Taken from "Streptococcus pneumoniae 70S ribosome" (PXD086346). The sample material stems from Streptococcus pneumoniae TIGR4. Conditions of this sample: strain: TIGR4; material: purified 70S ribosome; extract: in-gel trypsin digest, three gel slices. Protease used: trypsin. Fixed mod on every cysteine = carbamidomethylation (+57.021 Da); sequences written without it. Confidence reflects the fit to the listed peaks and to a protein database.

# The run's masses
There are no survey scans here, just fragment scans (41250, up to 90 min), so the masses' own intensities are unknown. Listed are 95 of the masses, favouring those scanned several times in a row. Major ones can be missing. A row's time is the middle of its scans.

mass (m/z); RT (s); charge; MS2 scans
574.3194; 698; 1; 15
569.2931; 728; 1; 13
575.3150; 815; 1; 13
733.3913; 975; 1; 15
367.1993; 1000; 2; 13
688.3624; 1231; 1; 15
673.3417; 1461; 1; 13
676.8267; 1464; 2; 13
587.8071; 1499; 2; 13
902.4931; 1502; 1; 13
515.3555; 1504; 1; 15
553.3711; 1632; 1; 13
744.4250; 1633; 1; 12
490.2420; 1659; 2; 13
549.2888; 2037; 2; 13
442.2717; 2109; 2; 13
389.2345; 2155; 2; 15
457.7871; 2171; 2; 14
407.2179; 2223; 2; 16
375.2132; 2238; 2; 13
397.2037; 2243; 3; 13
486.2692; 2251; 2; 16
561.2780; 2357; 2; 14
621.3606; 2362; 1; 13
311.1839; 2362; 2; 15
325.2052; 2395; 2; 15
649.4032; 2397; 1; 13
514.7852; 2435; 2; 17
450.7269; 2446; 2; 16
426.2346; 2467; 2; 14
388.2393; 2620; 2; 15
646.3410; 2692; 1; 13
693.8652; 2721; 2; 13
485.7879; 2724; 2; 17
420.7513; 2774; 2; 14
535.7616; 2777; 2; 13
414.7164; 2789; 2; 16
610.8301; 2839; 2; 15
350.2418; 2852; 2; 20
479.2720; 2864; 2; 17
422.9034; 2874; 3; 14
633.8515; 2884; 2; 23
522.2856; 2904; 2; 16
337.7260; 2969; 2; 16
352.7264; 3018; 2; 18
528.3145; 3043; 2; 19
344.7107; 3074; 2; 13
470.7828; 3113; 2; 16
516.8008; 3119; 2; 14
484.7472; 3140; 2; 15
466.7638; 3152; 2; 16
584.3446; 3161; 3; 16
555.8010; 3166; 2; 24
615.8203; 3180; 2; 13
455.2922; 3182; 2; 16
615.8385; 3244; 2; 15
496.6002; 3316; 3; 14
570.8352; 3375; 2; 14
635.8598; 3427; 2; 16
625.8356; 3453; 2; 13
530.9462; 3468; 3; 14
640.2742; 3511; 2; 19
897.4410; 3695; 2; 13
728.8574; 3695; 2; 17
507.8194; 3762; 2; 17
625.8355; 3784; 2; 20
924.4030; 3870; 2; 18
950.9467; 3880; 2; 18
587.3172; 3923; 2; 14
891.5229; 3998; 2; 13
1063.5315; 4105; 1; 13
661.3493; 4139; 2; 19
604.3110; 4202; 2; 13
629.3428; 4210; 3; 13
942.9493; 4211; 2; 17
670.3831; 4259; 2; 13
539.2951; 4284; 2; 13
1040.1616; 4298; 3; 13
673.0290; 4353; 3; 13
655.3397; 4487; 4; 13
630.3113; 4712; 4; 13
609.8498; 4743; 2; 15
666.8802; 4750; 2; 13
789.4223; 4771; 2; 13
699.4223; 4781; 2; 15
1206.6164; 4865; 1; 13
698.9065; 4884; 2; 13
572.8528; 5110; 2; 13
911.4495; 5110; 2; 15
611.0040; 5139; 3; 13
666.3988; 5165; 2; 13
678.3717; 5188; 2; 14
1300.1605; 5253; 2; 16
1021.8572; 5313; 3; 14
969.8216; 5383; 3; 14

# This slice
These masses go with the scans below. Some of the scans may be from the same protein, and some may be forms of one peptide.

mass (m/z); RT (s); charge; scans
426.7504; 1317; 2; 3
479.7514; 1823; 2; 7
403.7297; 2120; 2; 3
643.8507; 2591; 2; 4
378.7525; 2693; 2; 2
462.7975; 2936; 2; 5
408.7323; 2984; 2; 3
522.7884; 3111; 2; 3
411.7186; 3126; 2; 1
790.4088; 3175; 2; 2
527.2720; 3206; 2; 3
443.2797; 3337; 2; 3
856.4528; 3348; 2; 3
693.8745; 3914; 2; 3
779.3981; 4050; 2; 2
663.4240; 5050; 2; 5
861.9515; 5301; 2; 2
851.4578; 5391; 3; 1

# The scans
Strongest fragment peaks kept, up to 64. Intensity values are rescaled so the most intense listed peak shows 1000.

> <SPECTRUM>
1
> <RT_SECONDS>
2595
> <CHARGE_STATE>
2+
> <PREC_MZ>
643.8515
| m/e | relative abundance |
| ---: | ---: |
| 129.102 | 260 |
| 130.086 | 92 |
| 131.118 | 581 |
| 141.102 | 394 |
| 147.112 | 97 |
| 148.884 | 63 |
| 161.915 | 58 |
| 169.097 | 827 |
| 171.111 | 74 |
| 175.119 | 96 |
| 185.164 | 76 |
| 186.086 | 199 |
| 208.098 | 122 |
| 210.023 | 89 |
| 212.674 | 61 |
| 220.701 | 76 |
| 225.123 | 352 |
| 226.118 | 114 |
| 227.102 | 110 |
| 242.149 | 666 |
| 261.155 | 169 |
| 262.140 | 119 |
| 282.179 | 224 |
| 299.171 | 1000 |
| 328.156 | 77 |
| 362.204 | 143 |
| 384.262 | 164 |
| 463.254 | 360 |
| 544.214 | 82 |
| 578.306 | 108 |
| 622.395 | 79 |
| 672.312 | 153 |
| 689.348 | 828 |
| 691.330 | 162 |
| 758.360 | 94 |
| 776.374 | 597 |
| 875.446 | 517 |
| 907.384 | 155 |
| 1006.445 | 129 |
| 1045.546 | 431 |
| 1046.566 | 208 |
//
Ion assignments: y1 +K at 147.11, y2 +N at 261.16, y3 +T at 362.20, y4 +T at 463.25, y6 +PE at 689.35, y7 +S at 776.37, y8 +V at 875.45, y10 +GI at 1045.55, b2 +IQ at 242.15, b3 +G at 299.17, y1-18 at 129.10, y1-17 at 130.09, y6-17 at 672.31, y7-18 at 758.36, y11-18(2+) at 578.31, b2-17 at 225.12, int(GI) at 171.11, int(QG) at 186.09, int(PE) at 227.10
Candidate peptides: {"IQGIVSPETTNK": "99%"}

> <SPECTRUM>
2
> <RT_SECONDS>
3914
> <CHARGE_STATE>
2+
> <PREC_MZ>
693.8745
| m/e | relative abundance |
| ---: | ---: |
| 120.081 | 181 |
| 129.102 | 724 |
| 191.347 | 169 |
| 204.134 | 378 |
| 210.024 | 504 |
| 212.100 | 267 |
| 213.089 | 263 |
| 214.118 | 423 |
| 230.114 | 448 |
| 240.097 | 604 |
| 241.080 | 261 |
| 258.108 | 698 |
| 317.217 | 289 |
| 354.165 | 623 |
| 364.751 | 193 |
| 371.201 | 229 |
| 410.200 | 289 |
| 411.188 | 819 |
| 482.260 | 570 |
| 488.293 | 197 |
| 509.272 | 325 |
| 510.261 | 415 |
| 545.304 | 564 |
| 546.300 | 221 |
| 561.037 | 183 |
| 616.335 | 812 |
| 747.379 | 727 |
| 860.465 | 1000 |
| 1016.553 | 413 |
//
Ion assignments: y2 +GK at 204.13, y3 +L at 317.22, y6 +GGN at 545.30, y7 +A at 616.34, y8 +M at 747.38, y9 +L at 860.47, y11 +GV at 1016.55, b2 +QE at 258.11, y1-18 at 129.10, b2-18 at 240.10, b2-17 at 241.08, b3-17 at 354.17, b4-18 at 410.20, b4-17 at 411.19, b5-18 at 509.27, a2 at 230.11
Candidate peptides: {"QELGVLMAGGNLGK": "99%"}

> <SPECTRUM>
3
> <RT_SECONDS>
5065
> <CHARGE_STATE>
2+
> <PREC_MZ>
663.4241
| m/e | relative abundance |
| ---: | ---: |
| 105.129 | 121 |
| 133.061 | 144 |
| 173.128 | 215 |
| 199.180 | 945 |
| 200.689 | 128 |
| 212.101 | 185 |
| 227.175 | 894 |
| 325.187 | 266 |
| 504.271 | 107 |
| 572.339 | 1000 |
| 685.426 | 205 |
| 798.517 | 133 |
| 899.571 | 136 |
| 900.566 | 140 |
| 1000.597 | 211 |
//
Ion assignments: y5 at 572.34, y6 +L at 685.43, y7 +L at 798.52, y8 +T at 899.57, y9 +T at 1000.60, b2 +LL at 227.18, a2 at 199.18, int(PN) at 212.10, int(LPN) at 325.19
Candidate peptides: {"LLVTTLLPNITK": "99%"}

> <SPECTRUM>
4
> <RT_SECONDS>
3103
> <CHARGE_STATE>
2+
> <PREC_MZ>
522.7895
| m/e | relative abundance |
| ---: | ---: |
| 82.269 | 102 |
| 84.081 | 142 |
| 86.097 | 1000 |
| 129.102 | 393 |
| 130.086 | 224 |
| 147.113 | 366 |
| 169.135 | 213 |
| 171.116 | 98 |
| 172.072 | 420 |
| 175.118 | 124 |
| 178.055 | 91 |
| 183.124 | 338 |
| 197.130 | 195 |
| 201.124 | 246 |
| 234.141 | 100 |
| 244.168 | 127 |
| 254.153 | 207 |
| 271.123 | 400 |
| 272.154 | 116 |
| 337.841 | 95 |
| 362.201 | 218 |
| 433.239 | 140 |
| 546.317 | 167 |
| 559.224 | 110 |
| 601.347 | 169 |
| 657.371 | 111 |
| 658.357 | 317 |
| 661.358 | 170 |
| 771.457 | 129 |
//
Ion assignments: y1 +K at 147.11, y2 +S at 234.14, y4 +GA at 362.20, y5 +A at 433.24, y6 +I at 546.32, y7 +D at 661.36, b2 +NG at 172.07, y1-18 at 129.10, y1-17 at 130.09, Imm-K-17 at 84.08, Imm-L/I at 86.10
Candidate peptides: {"NGVLDIAGASK": "99%"}

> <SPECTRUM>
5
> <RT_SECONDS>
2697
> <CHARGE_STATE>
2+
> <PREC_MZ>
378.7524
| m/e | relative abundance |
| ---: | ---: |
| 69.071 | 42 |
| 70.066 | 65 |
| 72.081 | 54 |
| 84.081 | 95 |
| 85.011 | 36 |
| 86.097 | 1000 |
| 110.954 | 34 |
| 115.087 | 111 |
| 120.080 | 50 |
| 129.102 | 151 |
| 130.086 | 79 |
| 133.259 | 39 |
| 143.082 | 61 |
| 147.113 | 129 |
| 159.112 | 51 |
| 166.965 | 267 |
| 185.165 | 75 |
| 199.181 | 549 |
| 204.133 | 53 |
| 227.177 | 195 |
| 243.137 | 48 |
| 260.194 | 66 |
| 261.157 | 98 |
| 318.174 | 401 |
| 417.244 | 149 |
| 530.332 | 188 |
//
Ion assignments: y1 +K at 147.11, y2 +G at 204.13, y3 +G at 261.16, y4 +G at 318.17, y5 +V at 417.24, y6 +L at 530.33, b2 +II at 227.18, y1-18 at 129.10, y1-17 at 130.09, a2 at 199.18, Imm-V at 72.08, Imm-K-17 at 84.08, Imm-L/I at 86.10
Candidate peptides: {"IILVGGGK": "99%"}

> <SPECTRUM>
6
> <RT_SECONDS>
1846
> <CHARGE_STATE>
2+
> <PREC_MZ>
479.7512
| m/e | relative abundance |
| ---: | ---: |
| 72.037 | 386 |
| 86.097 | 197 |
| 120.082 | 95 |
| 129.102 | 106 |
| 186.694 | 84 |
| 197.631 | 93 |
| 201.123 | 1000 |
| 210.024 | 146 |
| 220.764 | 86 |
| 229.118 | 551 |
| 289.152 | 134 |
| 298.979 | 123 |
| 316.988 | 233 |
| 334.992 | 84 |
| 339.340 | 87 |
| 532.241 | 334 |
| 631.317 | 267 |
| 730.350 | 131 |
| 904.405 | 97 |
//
Ion assignments: y4 at 532.24, y5 +V at 631.32, b2 +DL at 229.12, a2 at 201.12, Imm-L/I at 86.10
Candidate peptides: {"DLVVNENR": "90%"}

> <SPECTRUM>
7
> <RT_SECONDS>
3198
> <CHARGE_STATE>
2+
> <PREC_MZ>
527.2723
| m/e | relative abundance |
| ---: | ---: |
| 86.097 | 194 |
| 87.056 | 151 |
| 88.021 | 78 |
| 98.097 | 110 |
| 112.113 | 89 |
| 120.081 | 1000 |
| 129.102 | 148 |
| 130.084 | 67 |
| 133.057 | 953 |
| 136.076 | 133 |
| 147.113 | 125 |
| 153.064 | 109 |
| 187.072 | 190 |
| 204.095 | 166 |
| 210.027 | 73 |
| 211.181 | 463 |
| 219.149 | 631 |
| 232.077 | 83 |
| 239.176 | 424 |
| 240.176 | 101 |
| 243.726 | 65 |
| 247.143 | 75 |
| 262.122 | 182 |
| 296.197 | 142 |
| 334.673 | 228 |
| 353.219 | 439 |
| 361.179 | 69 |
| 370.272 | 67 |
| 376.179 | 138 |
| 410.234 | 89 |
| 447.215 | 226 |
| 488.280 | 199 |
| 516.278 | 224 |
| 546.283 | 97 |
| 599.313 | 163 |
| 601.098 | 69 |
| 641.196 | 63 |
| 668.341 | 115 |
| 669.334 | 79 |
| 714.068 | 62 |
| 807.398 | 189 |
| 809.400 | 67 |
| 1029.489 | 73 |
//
Ion assignments: y1 +K at 147.11, y3 +ND at 376.18, y4 +A at 447.22, y5 +V at 546.28, y8 +GGF at 807.40, b2 +VF at 247.14, b4 +GG at 361.18, y1-18 at 129.10, y1-17 at 130.08, a2 at 219.15, Imm-N at 87.06, Imm-F at 120.08
Candidate peptides: {"VFGGFVANDK": "99%"}

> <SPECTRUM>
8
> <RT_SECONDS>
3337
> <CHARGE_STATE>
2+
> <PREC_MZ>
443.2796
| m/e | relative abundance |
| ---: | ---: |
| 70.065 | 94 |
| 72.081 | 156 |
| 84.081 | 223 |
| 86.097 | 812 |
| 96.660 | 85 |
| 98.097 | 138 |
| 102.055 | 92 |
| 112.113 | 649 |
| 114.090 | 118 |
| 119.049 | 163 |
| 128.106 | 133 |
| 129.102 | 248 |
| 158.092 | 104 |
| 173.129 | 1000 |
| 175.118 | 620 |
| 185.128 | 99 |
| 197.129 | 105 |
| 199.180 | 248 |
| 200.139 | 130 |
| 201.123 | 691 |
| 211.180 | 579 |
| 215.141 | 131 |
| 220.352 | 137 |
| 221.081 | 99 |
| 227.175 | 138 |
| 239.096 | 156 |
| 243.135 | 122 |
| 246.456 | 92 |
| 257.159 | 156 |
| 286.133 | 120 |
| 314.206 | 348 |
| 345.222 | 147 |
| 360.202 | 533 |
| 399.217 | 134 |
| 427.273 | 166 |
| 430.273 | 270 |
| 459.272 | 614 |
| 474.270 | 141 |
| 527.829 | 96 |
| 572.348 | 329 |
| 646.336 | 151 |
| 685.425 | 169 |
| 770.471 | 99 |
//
Ion assignments: y1 +R at 175.12, y4 +GAG at 360.20, y5 +V at 459.27, y6 +I at 572.35, y7 +L at 685.43, b2 +SL at 201.12, b3 +L at 314.21, y1-17 at 158.09, a2 at 173.13, int(LL-28) at 199.18, int(LL) at 227.18, Imm-V at 72.08, Imm-L/I at 86.10
Candidate peptides: {"SLLIVGAGR": "99%"}

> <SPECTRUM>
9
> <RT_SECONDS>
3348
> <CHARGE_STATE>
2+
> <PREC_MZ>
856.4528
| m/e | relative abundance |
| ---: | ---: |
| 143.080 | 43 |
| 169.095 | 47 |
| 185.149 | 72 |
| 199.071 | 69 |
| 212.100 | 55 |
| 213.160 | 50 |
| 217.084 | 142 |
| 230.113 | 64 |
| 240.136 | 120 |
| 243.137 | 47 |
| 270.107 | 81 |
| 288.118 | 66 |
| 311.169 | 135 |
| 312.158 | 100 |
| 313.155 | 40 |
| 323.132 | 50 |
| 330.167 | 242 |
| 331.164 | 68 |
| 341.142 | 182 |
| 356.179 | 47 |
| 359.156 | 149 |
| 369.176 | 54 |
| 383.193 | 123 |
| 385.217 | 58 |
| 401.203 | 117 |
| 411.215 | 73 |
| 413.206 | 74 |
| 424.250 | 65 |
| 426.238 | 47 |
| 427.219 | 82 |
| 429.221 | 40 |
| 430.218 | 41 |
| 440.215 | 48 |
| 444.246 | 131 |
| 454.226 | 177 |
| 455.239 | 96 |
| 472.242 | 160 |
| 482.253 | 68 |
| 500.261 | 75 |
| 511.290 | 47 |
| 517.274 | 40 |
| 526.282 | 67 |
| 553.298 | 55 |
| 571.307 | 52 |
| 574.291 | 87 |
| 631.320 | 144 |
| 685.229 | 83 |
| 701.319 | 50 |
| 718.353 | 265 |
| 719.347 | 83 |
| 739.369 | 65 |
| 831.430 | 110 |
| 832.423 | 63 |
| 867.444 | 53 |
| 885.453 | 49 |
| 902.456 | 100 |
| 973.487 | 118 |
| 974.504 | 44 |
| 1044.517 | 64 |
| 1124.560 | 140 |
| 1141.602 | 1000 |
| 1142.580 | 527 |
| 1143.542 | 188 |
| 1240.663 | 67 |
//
Ion assignments: y4 at 517.27, y5 +G at 574.29, y6 +G at 631.32, y7 +S at 718.35, y8 +L at 831.43, y9 +A at 902.46, y12 +PAA at 1141.60, y13 +V at 1240.66, b2 +AA at 143.08, b3 +S at 230.11, b4 +E at 359.16, b5 +L at 472.24, b6 +V at 571.31, y3-18 at 385.22, y7-17 at 701.32, y9-17 at 885.45, y12-17 at 1124.56, b3-18 at 212.10, b4-18 at 341.14, b5-18 at 454.23, b6-18 at 553.30, a4 at 331.16, a5 at 444.25, int(PA) at 169.10, int(LV) at 213.16, int(PAA) at 240.14, int(ASE-18) at 270.11, int(ASE) at 288.12, int(PAAA) at 311.17, int(SEL) at 330.17, int(ASEL) at 401.20, int(PAAALS) at 511.29
Candidate peptides: {"AASELVPAAALSGGNQQK": "99%"}

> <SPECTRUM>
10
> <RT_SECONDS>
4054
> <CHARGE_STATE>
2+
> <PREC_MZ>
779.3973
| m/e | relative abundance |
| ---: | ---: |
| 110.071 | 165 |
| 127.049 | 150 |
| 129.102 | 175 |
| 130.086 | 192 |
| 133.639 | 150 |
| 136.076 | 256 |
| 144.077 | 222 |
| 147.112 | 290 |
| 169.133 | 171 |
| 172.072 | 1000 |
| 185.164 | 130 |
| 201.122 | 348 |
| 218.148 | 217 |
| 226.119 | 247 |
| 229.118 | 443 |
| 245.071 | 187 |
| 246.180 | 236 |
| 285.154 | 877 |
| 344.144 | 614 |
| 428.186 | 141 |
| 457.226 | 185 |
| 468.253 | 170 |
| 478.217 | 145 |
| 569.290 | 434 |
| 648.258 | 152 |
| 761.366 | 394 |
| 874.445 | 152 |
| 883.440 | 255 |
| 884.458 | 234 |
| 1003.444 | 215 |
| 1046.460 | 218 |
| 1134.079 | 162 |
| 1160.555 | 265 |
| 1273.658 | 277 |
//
Ion assignments: y1 +K at 147.11, y2 +A at 218.15, y5 +TSY at 569.29, y8 +SNI at 883.44, y10 +NY at 1160.56, b2 +NG at 172.07, b3 +I at 285.15, y1-18 at 129.10, y1-17 at 130.09, y2-17 at 201.12, a2 at 144.08, Imm-Y at 136.08
Candidate peptides: {"NGILNYSNITSYAK": "99%"}
Likely co-fragmented peptide: VEDLVEIGDEVDVK, charge 2, m/z 779.90; its peaks: b2 at 229.12, y2 at 246.18, b3 at 344.14, b4 at 457.23, y7 at 761.37, y8 at 874.45

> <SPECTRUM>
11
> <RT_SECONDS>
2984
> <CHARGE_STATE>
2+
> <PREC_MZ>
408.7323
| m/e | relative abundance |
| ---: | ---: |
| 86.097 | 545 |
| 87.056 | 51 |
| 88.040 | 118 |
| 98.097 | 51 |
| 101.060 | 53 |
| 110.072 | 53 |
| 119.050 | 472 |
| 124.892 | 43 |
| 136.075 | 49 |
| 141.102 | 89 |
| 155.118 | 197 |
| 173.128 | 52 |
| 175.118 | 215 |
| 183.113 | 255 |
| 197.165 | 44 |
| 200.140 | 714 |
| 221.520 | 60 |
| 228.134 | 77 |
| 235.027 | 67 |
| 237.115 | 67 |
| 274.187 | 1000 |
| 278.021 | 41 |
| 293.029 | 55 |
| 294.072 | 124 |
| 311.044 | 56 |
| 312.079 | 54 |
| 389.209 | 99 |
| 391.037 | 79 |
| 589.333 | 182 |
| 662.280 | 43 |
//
Ion assignments: y1 +R at 175.12, y2 +V at 274.19, y3 +D at 389.21, y5 +SL at 589.33, b2 +NL at 228.13, a1 at 87.06, a2 at 200.14, Imm-L/I at 86.10, Imm-D at 88.04
Candidate peptides: {"NLSLDVR": "95%"}

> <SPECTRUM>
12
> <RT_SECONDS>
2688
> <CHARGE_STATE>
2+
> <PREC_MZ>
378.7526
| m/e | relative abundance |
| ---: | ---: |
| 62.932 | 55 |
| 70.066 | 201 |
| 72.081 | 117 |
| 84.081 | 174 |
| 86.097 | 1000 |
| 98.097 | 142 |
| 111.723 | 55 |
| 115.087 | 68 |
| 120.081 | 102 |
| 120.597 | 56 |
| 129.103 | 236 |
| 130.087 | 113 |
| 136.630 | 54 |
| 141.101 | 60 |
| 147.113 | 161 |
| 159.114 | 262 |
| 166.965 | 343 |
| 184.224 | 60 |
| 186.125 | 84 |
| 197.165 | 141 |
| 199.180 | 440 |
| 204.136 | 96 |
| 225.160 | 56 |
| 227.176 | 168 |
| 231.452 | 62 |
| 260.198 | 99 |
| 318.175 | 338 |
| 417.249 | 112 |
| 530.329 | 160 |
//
The same precursor as scan 5 and at about the same time. Shared peaks include scan 5's b2, y1, y2, y4, y5 and y6.
Ion assignments: y1 +K at 147.11, y2 +G at 204.14, y4 +GG at 318.18, y5 +V at 417.25, y6 +L at 530.33, b2 +II at 227.18, y1-18 at 129.10, y1-17 at 130.09, y2-18 at 186.13, a2 at 199.18, Imm-V at 72.08, Imm-K-17 at 84.08, Imm-L/I at 86.10
Candidate peptides: {"IILVGGGK": "98%"}

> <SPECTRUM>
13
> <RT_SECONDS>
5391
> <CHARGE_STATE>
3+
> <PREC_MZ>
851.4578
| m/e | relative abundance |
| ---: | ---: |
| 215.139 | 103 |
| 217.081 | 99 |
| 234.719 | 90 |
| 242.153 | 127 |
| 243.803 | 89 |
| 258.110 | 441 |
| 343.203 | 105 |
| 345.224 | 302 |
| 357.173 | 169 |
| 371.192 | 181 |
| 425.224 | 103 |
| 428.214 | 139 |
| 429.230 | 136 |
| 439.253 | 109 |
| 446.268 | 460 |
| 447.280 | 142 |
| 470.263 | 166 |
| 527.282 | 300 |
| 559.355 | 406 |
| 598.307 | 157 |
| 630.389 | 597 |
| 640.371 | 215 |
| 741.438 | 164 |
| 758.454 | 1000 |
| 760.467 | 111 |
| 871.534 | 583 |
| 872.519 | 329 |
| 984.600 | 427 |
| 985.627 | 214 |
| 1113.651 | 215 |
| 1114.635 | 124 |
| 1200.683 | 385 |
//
Ion assignments: y3 +GLR at 345.22, y4 +T at 446.27, y5 +I at 559.36, y6 +A at 630.39, y7 +Q at 758.45, y8 +I at 871.53, y10 +EL at 1113.65, y11 +S at 1200.68, b3 +AGE at 258.11, b4 +I at 371.19, b5 +V at 470.26, b6 +G at 527.28, b7 +I at 640.37, y7-17 at 741.44, int(IT) at 215.14, int(SE) at 217.08, int(AGID) at 357.17
Candidate peptides: {"AGEIVGIAGIDGNGQSELIQAITGLR": "99%"}

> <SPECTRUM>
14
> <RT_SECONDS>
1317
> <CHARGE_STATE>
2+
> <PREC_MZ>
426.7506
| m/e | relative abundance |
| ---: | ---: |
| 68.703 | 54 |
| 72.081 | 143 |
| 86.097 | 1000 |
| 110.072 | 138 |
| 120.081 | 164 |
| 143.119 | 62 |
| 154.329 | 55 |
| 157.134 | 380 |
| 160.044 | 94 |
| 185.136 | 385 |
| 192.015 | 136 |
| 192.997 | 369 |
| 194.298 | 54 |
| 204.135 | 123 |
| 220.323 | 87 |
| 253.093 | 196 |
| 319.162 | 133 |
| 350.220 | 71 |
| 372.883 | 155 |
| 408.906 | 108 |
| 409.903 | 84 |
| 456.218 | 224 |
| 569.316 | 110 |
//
Ion assignments: y2 +GK at 204.14, y3 +D at 319.16, y4 +H at 456.22, a2 at 157.13, int(HD) at 253.09, int(VIH) at 350.22, Imm-V at 72.08, Imm-L/I at 86.10, Imm-H at 110.07
Candidate peptides: {"IAVIHDGK": "90%"}

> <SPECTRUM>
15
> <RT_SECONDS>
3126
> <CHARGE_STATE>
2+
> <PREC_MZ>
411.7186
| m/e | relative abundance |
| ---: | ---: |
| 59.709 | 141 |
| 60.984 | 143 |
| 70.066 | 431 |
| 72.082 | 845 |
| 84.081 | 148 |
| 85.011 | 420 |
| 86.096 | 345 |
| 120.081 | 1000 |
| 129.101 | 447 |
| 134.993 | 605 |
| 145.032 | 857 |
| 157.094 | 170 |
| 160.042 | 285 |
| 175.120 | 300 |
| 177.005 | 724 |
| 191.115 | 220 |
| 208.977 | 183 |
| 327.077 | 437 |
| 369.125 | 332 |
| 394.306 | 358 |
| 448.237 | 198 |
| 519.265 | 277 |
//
Ion assignments: y1 +R at 175.12, y3 +LC at 448.24, y4 +A at 519.27, a2 at 129.10, Imm-V at 72.08, Imm-L/I at 86.10, Imm-F at 120.08
Candidate peptides: {"VGFALCR": "95%"}

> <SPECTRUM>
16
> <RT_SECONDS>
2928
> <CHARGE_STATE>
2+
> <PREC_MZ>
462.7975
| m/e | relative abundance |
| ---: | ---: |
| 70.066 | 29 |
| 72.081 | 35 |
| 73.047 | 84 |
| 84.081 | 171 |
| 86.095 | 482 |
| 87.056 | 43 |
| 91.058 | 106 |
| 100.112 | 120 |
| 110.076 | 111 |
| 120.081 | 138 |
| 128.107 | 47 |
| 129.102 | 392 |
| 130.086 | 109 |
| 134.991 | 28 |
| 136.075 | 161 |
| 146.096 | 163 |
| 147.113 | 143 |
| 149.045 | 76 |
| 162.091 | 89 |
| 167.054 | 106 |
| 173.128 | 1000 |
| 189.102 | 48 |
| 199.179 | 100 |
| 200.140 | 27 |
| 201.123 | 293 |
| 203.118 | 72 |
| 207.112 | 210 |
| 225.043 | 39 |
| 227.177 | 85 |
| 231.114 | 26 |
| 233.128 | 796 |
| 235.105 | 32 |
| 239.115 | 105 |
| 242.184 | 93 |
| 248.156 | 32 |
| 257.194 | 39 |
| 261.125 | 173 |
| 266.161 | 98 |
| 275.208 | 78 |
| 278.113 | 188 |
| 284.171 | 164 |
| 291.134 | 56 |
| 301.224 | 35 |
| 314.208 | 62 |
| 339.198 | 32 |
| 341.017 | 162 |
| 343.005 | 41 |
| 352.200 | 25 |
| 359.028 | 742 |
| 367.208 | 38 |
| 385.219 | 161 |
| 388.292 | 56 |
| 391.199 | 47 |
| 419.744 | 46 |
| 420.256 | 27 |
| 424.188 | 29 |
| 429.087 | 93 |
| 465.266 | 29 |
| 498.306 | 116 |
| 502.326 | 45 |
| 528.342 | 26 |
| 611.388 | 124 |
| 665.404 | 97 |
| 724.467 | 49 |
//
Ion assignments: y1 +K at 147.11, y2 +H at 284.17, y3 +T at 385.22, y4 +I at 498.31, y5 +L at 611.39, y6 +I at 724.47, b2 +SI at 201.12, b3 +I at 314.21, y1-18 at 129.10, y1-17 at 130.09, y2-18 at 266.16, y3-18 at 367.21, a2 at 173.13, int(ITH) at 352.20, Imm-K-17 at 84.08, Imm-L/I at 86.10
Candidate peptides: {"SIILITHK": "99%"}

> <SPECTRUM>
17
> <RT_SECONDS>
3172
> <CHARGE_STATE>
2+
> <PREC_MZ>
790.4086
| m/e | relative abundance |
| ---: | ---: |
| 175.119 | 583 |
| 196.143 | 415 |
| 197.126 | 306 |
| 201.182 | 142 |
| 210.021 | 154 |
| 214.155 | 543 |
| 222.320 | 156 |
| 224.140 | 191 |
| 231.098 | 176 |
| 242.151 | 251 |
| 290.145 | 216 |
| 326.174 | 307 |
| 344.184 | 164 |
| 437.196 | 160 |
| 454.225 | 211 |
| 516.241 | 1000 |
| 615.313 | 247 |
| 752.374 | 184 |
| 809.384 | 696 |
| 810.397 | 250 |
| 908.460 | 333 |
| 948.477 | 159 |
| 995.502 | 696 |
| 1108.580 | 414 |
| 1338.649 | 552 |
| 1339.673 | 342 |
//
Ion assignments: y1 +R at 175.12, y2 +D at 290.15, y4 +PE at 516.24, y5 +V at 615.31, y6 +H at 752.37, y7 +G at 809.38, y8 +V at 908.46, y9 +S at 995.50, y10 +L at 1108.58, y12 +TE at 1338.65, b2 +QI at 242.15, b2-18 at 224.14, b3-17 at 326.17, b4-18 at 454.23, b9-17 at 948.48, a2 at 214.16, int(TE) at 231.10, int(ITE) at 344.18
Candidate peptides: {"QITELSVGHVPEDR": "99%"}

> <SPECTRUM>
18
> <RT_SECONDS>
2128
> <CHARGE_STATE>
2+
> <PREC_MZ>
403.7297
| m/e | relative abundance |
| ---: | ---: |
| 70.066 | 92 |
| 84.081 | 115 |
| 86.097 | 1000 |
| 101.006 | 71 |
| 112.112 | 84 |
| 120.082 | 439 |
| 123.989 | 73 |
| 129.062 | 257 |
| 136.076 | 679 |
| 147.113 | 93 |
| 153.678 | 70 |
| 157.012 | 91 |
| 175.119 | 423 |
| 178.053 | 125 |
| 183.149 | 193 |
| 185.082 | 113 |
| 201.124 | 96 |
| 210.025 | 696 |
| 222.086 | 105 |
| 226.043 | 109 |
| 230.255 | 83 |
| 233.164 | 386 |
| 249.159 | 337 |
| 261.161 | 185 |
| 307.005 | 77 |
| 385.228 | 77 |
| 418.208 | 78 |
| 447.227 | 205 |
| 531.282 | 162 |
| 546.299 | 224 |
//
Ion assignments: y1 +R at 175.12, y4 +TGN at 447.23, y5 +V at 546.30, b2 +IF at 261.16, a2 at 233.16, int(VT) at 201.12, Imm-L/I at 86.10, Imm-F at 120.08
Candidate peptides: {"IFVTGNR": "30%"}

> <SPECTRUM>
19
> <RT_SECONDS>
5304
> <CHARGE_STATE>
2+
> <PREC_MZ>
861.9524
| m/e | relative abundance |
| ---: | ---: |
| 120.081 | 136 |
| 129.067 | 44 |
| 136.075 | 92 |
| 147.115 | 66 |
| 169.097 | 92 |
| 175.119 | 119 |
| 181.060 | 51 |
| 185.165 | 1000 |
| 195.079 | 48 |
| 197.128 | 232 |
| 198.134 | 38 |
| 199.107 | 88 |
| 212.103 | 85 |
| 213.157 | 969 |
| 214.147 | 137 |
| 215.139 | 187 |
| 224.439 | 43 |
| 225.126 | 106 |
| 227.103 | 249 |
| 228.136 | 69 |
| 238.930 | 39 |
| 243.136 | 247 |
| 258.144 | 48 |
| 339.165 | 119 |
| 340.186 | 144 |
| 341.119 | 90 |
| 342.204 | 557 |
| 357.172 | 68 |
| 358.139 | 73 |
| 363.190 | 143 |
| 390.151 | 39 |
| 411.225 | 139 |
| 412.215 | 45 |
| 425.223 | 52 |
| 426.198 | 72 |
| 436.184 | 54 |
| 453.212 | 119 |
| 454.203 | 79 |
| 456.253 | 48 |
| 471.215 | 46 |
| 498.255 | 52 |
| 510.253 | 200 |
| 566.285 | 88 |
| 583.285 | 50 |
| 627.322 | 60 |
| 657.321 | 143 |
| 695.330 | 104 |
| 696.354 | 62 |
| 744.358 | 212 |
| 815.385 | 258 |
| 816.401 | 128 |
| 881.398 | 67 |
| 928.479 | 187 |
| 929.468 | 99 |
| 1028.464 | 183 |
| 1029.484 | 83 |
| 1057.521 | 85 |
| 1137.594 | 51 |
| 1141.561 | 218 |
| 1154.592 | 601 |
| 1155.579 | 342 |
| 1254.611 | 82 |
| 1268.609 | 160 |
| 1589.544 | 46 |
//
Ion assignments: y1 +K at 147.12, y3 +SE at 363.19, y4 +F at 510.25, y5 +F at 657.32, y6 +S at 744.36, y7 +A at 815.39, y8 +I at 928.48, y9 +E at 1057.52, y10 +P at 1154.59, y11 +N at 1268.61, b2 +VI at 213.16, b3 +E at 342.20, y2-18 at 258.14, a2 at 185.17, int(PE-28) at 199.11, int(NP) at 212.10, int(IE-28) at 215.14, int(IE-18) at 225.13, int(PE) at 227.10, int(IN) at 228.14, int(IE) at 243.14, int(PEI) at 340.19, int(PEIA) at 411.23, int(ASFF) at 453.21, int(PEIAS) at 498.26, Imm-F at 120.08
Candidate peptides: {"VIEINPEIASFFSEK": "99%"}

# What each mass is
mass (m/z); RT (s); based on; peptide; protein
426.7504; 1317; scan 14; IAVIHDGK; Sugar ABC transporter, ATP-binding protein (A0A0H2UPF8)
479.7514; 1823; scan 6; DLVVNENR; Sugar ABC transporter, ATP-binding protein (A0A0H2UPF8)
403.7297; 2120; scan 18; IFVTGNR (only a guess); Trk system potassium uptake protein TrkA (A0A0H2UNN9), if the peptide is right
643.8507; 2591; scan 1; IQGIVSPETTNK; Sugar ABC transporter, ATP-binding protein (A0A0H2UPF8)
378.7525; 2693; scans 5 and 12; IILVGGGK; Trk system potassium uptake protein TrkA (A0A0H2UNN9)
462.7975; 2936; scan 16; SIILITHK; Sugar ABC transporter, ATP-binding protein (A0A0H2UPF8)
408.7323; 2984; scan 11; NLSLDVR; Sugar ABC transporter, ATP-binding protein (A0A0H2UPF8)
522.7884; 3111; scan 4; NGVLDIAGASK; Sugar ABC transporter, ATP-binding protein (A0A0H2UPF8)
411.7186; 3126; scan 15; VGFALCR; Trk system potassium uptake protein TrkA (A0A0H2UNN9)
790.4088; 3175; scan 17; QITELSVGHVPEDR; Sugar ABC transporter, ATP-binding protein (A0A0H2UPF8)
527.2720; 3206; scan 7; VFGGFVANDK; Sugar ABC transporter, ATP-binding protein (A0A0H2UPF8)
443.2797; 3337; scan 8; SLLIVGAGR; Trk system potassium uptake protein TrkA (A0A0H2UNN9)
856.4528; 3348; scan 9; AASELVPAAALSGGNQQK; Sugar ABC transporter, ATP-binding protein (A0A0H2UPF8)
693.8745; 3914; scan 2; QELGVLMAGGNLGK; Sugar ABC transporter, ATP-binding protein (A0A0H2UPF8)
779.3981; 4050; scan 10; NGILNYSNITSYAK; Sugar ABC transporter, ATP-binding protein (A0A0H2UPF8)
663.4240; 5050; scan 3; LLVTTLLPNITK; Trk system potassium uptake protein TrkA (A0A0H2UNN9)
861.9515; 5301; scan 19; VIEINPEIASFFSEK; Trk system potassium uptake protein TrkA (A0A0H2UNN9)
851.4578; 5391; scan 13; AGEIVGIAGIDGNGQSELIQAITGLR; Sugar ABC transporter, ATP-binding protein (A0A0H2UPF8)

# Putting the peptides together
- Scans 1, 2, 4, 6, 7, 9, 10, 11, 13, 14, 16 and 17: 12 peptides of Sugar ABC transporter, ATP-binding protein (SP_0846, A0A0H2UPF8). These scans cover residues 15-24, 111-121, 194-201, 263-270, 277-309, 330-343, 371-384, 394-411 and 473-506 of its 511 residues.
- Scans 3, 5, 8, 12, 15 and 19: 5 peptides of Trk system potassium uptake protein TrkA (SP_0480, A0A0H2UNN9). These scans cover residues 3-17, 227-235, 253-267 and 431-442 of its 449 residues. Scan 18 may belong here too.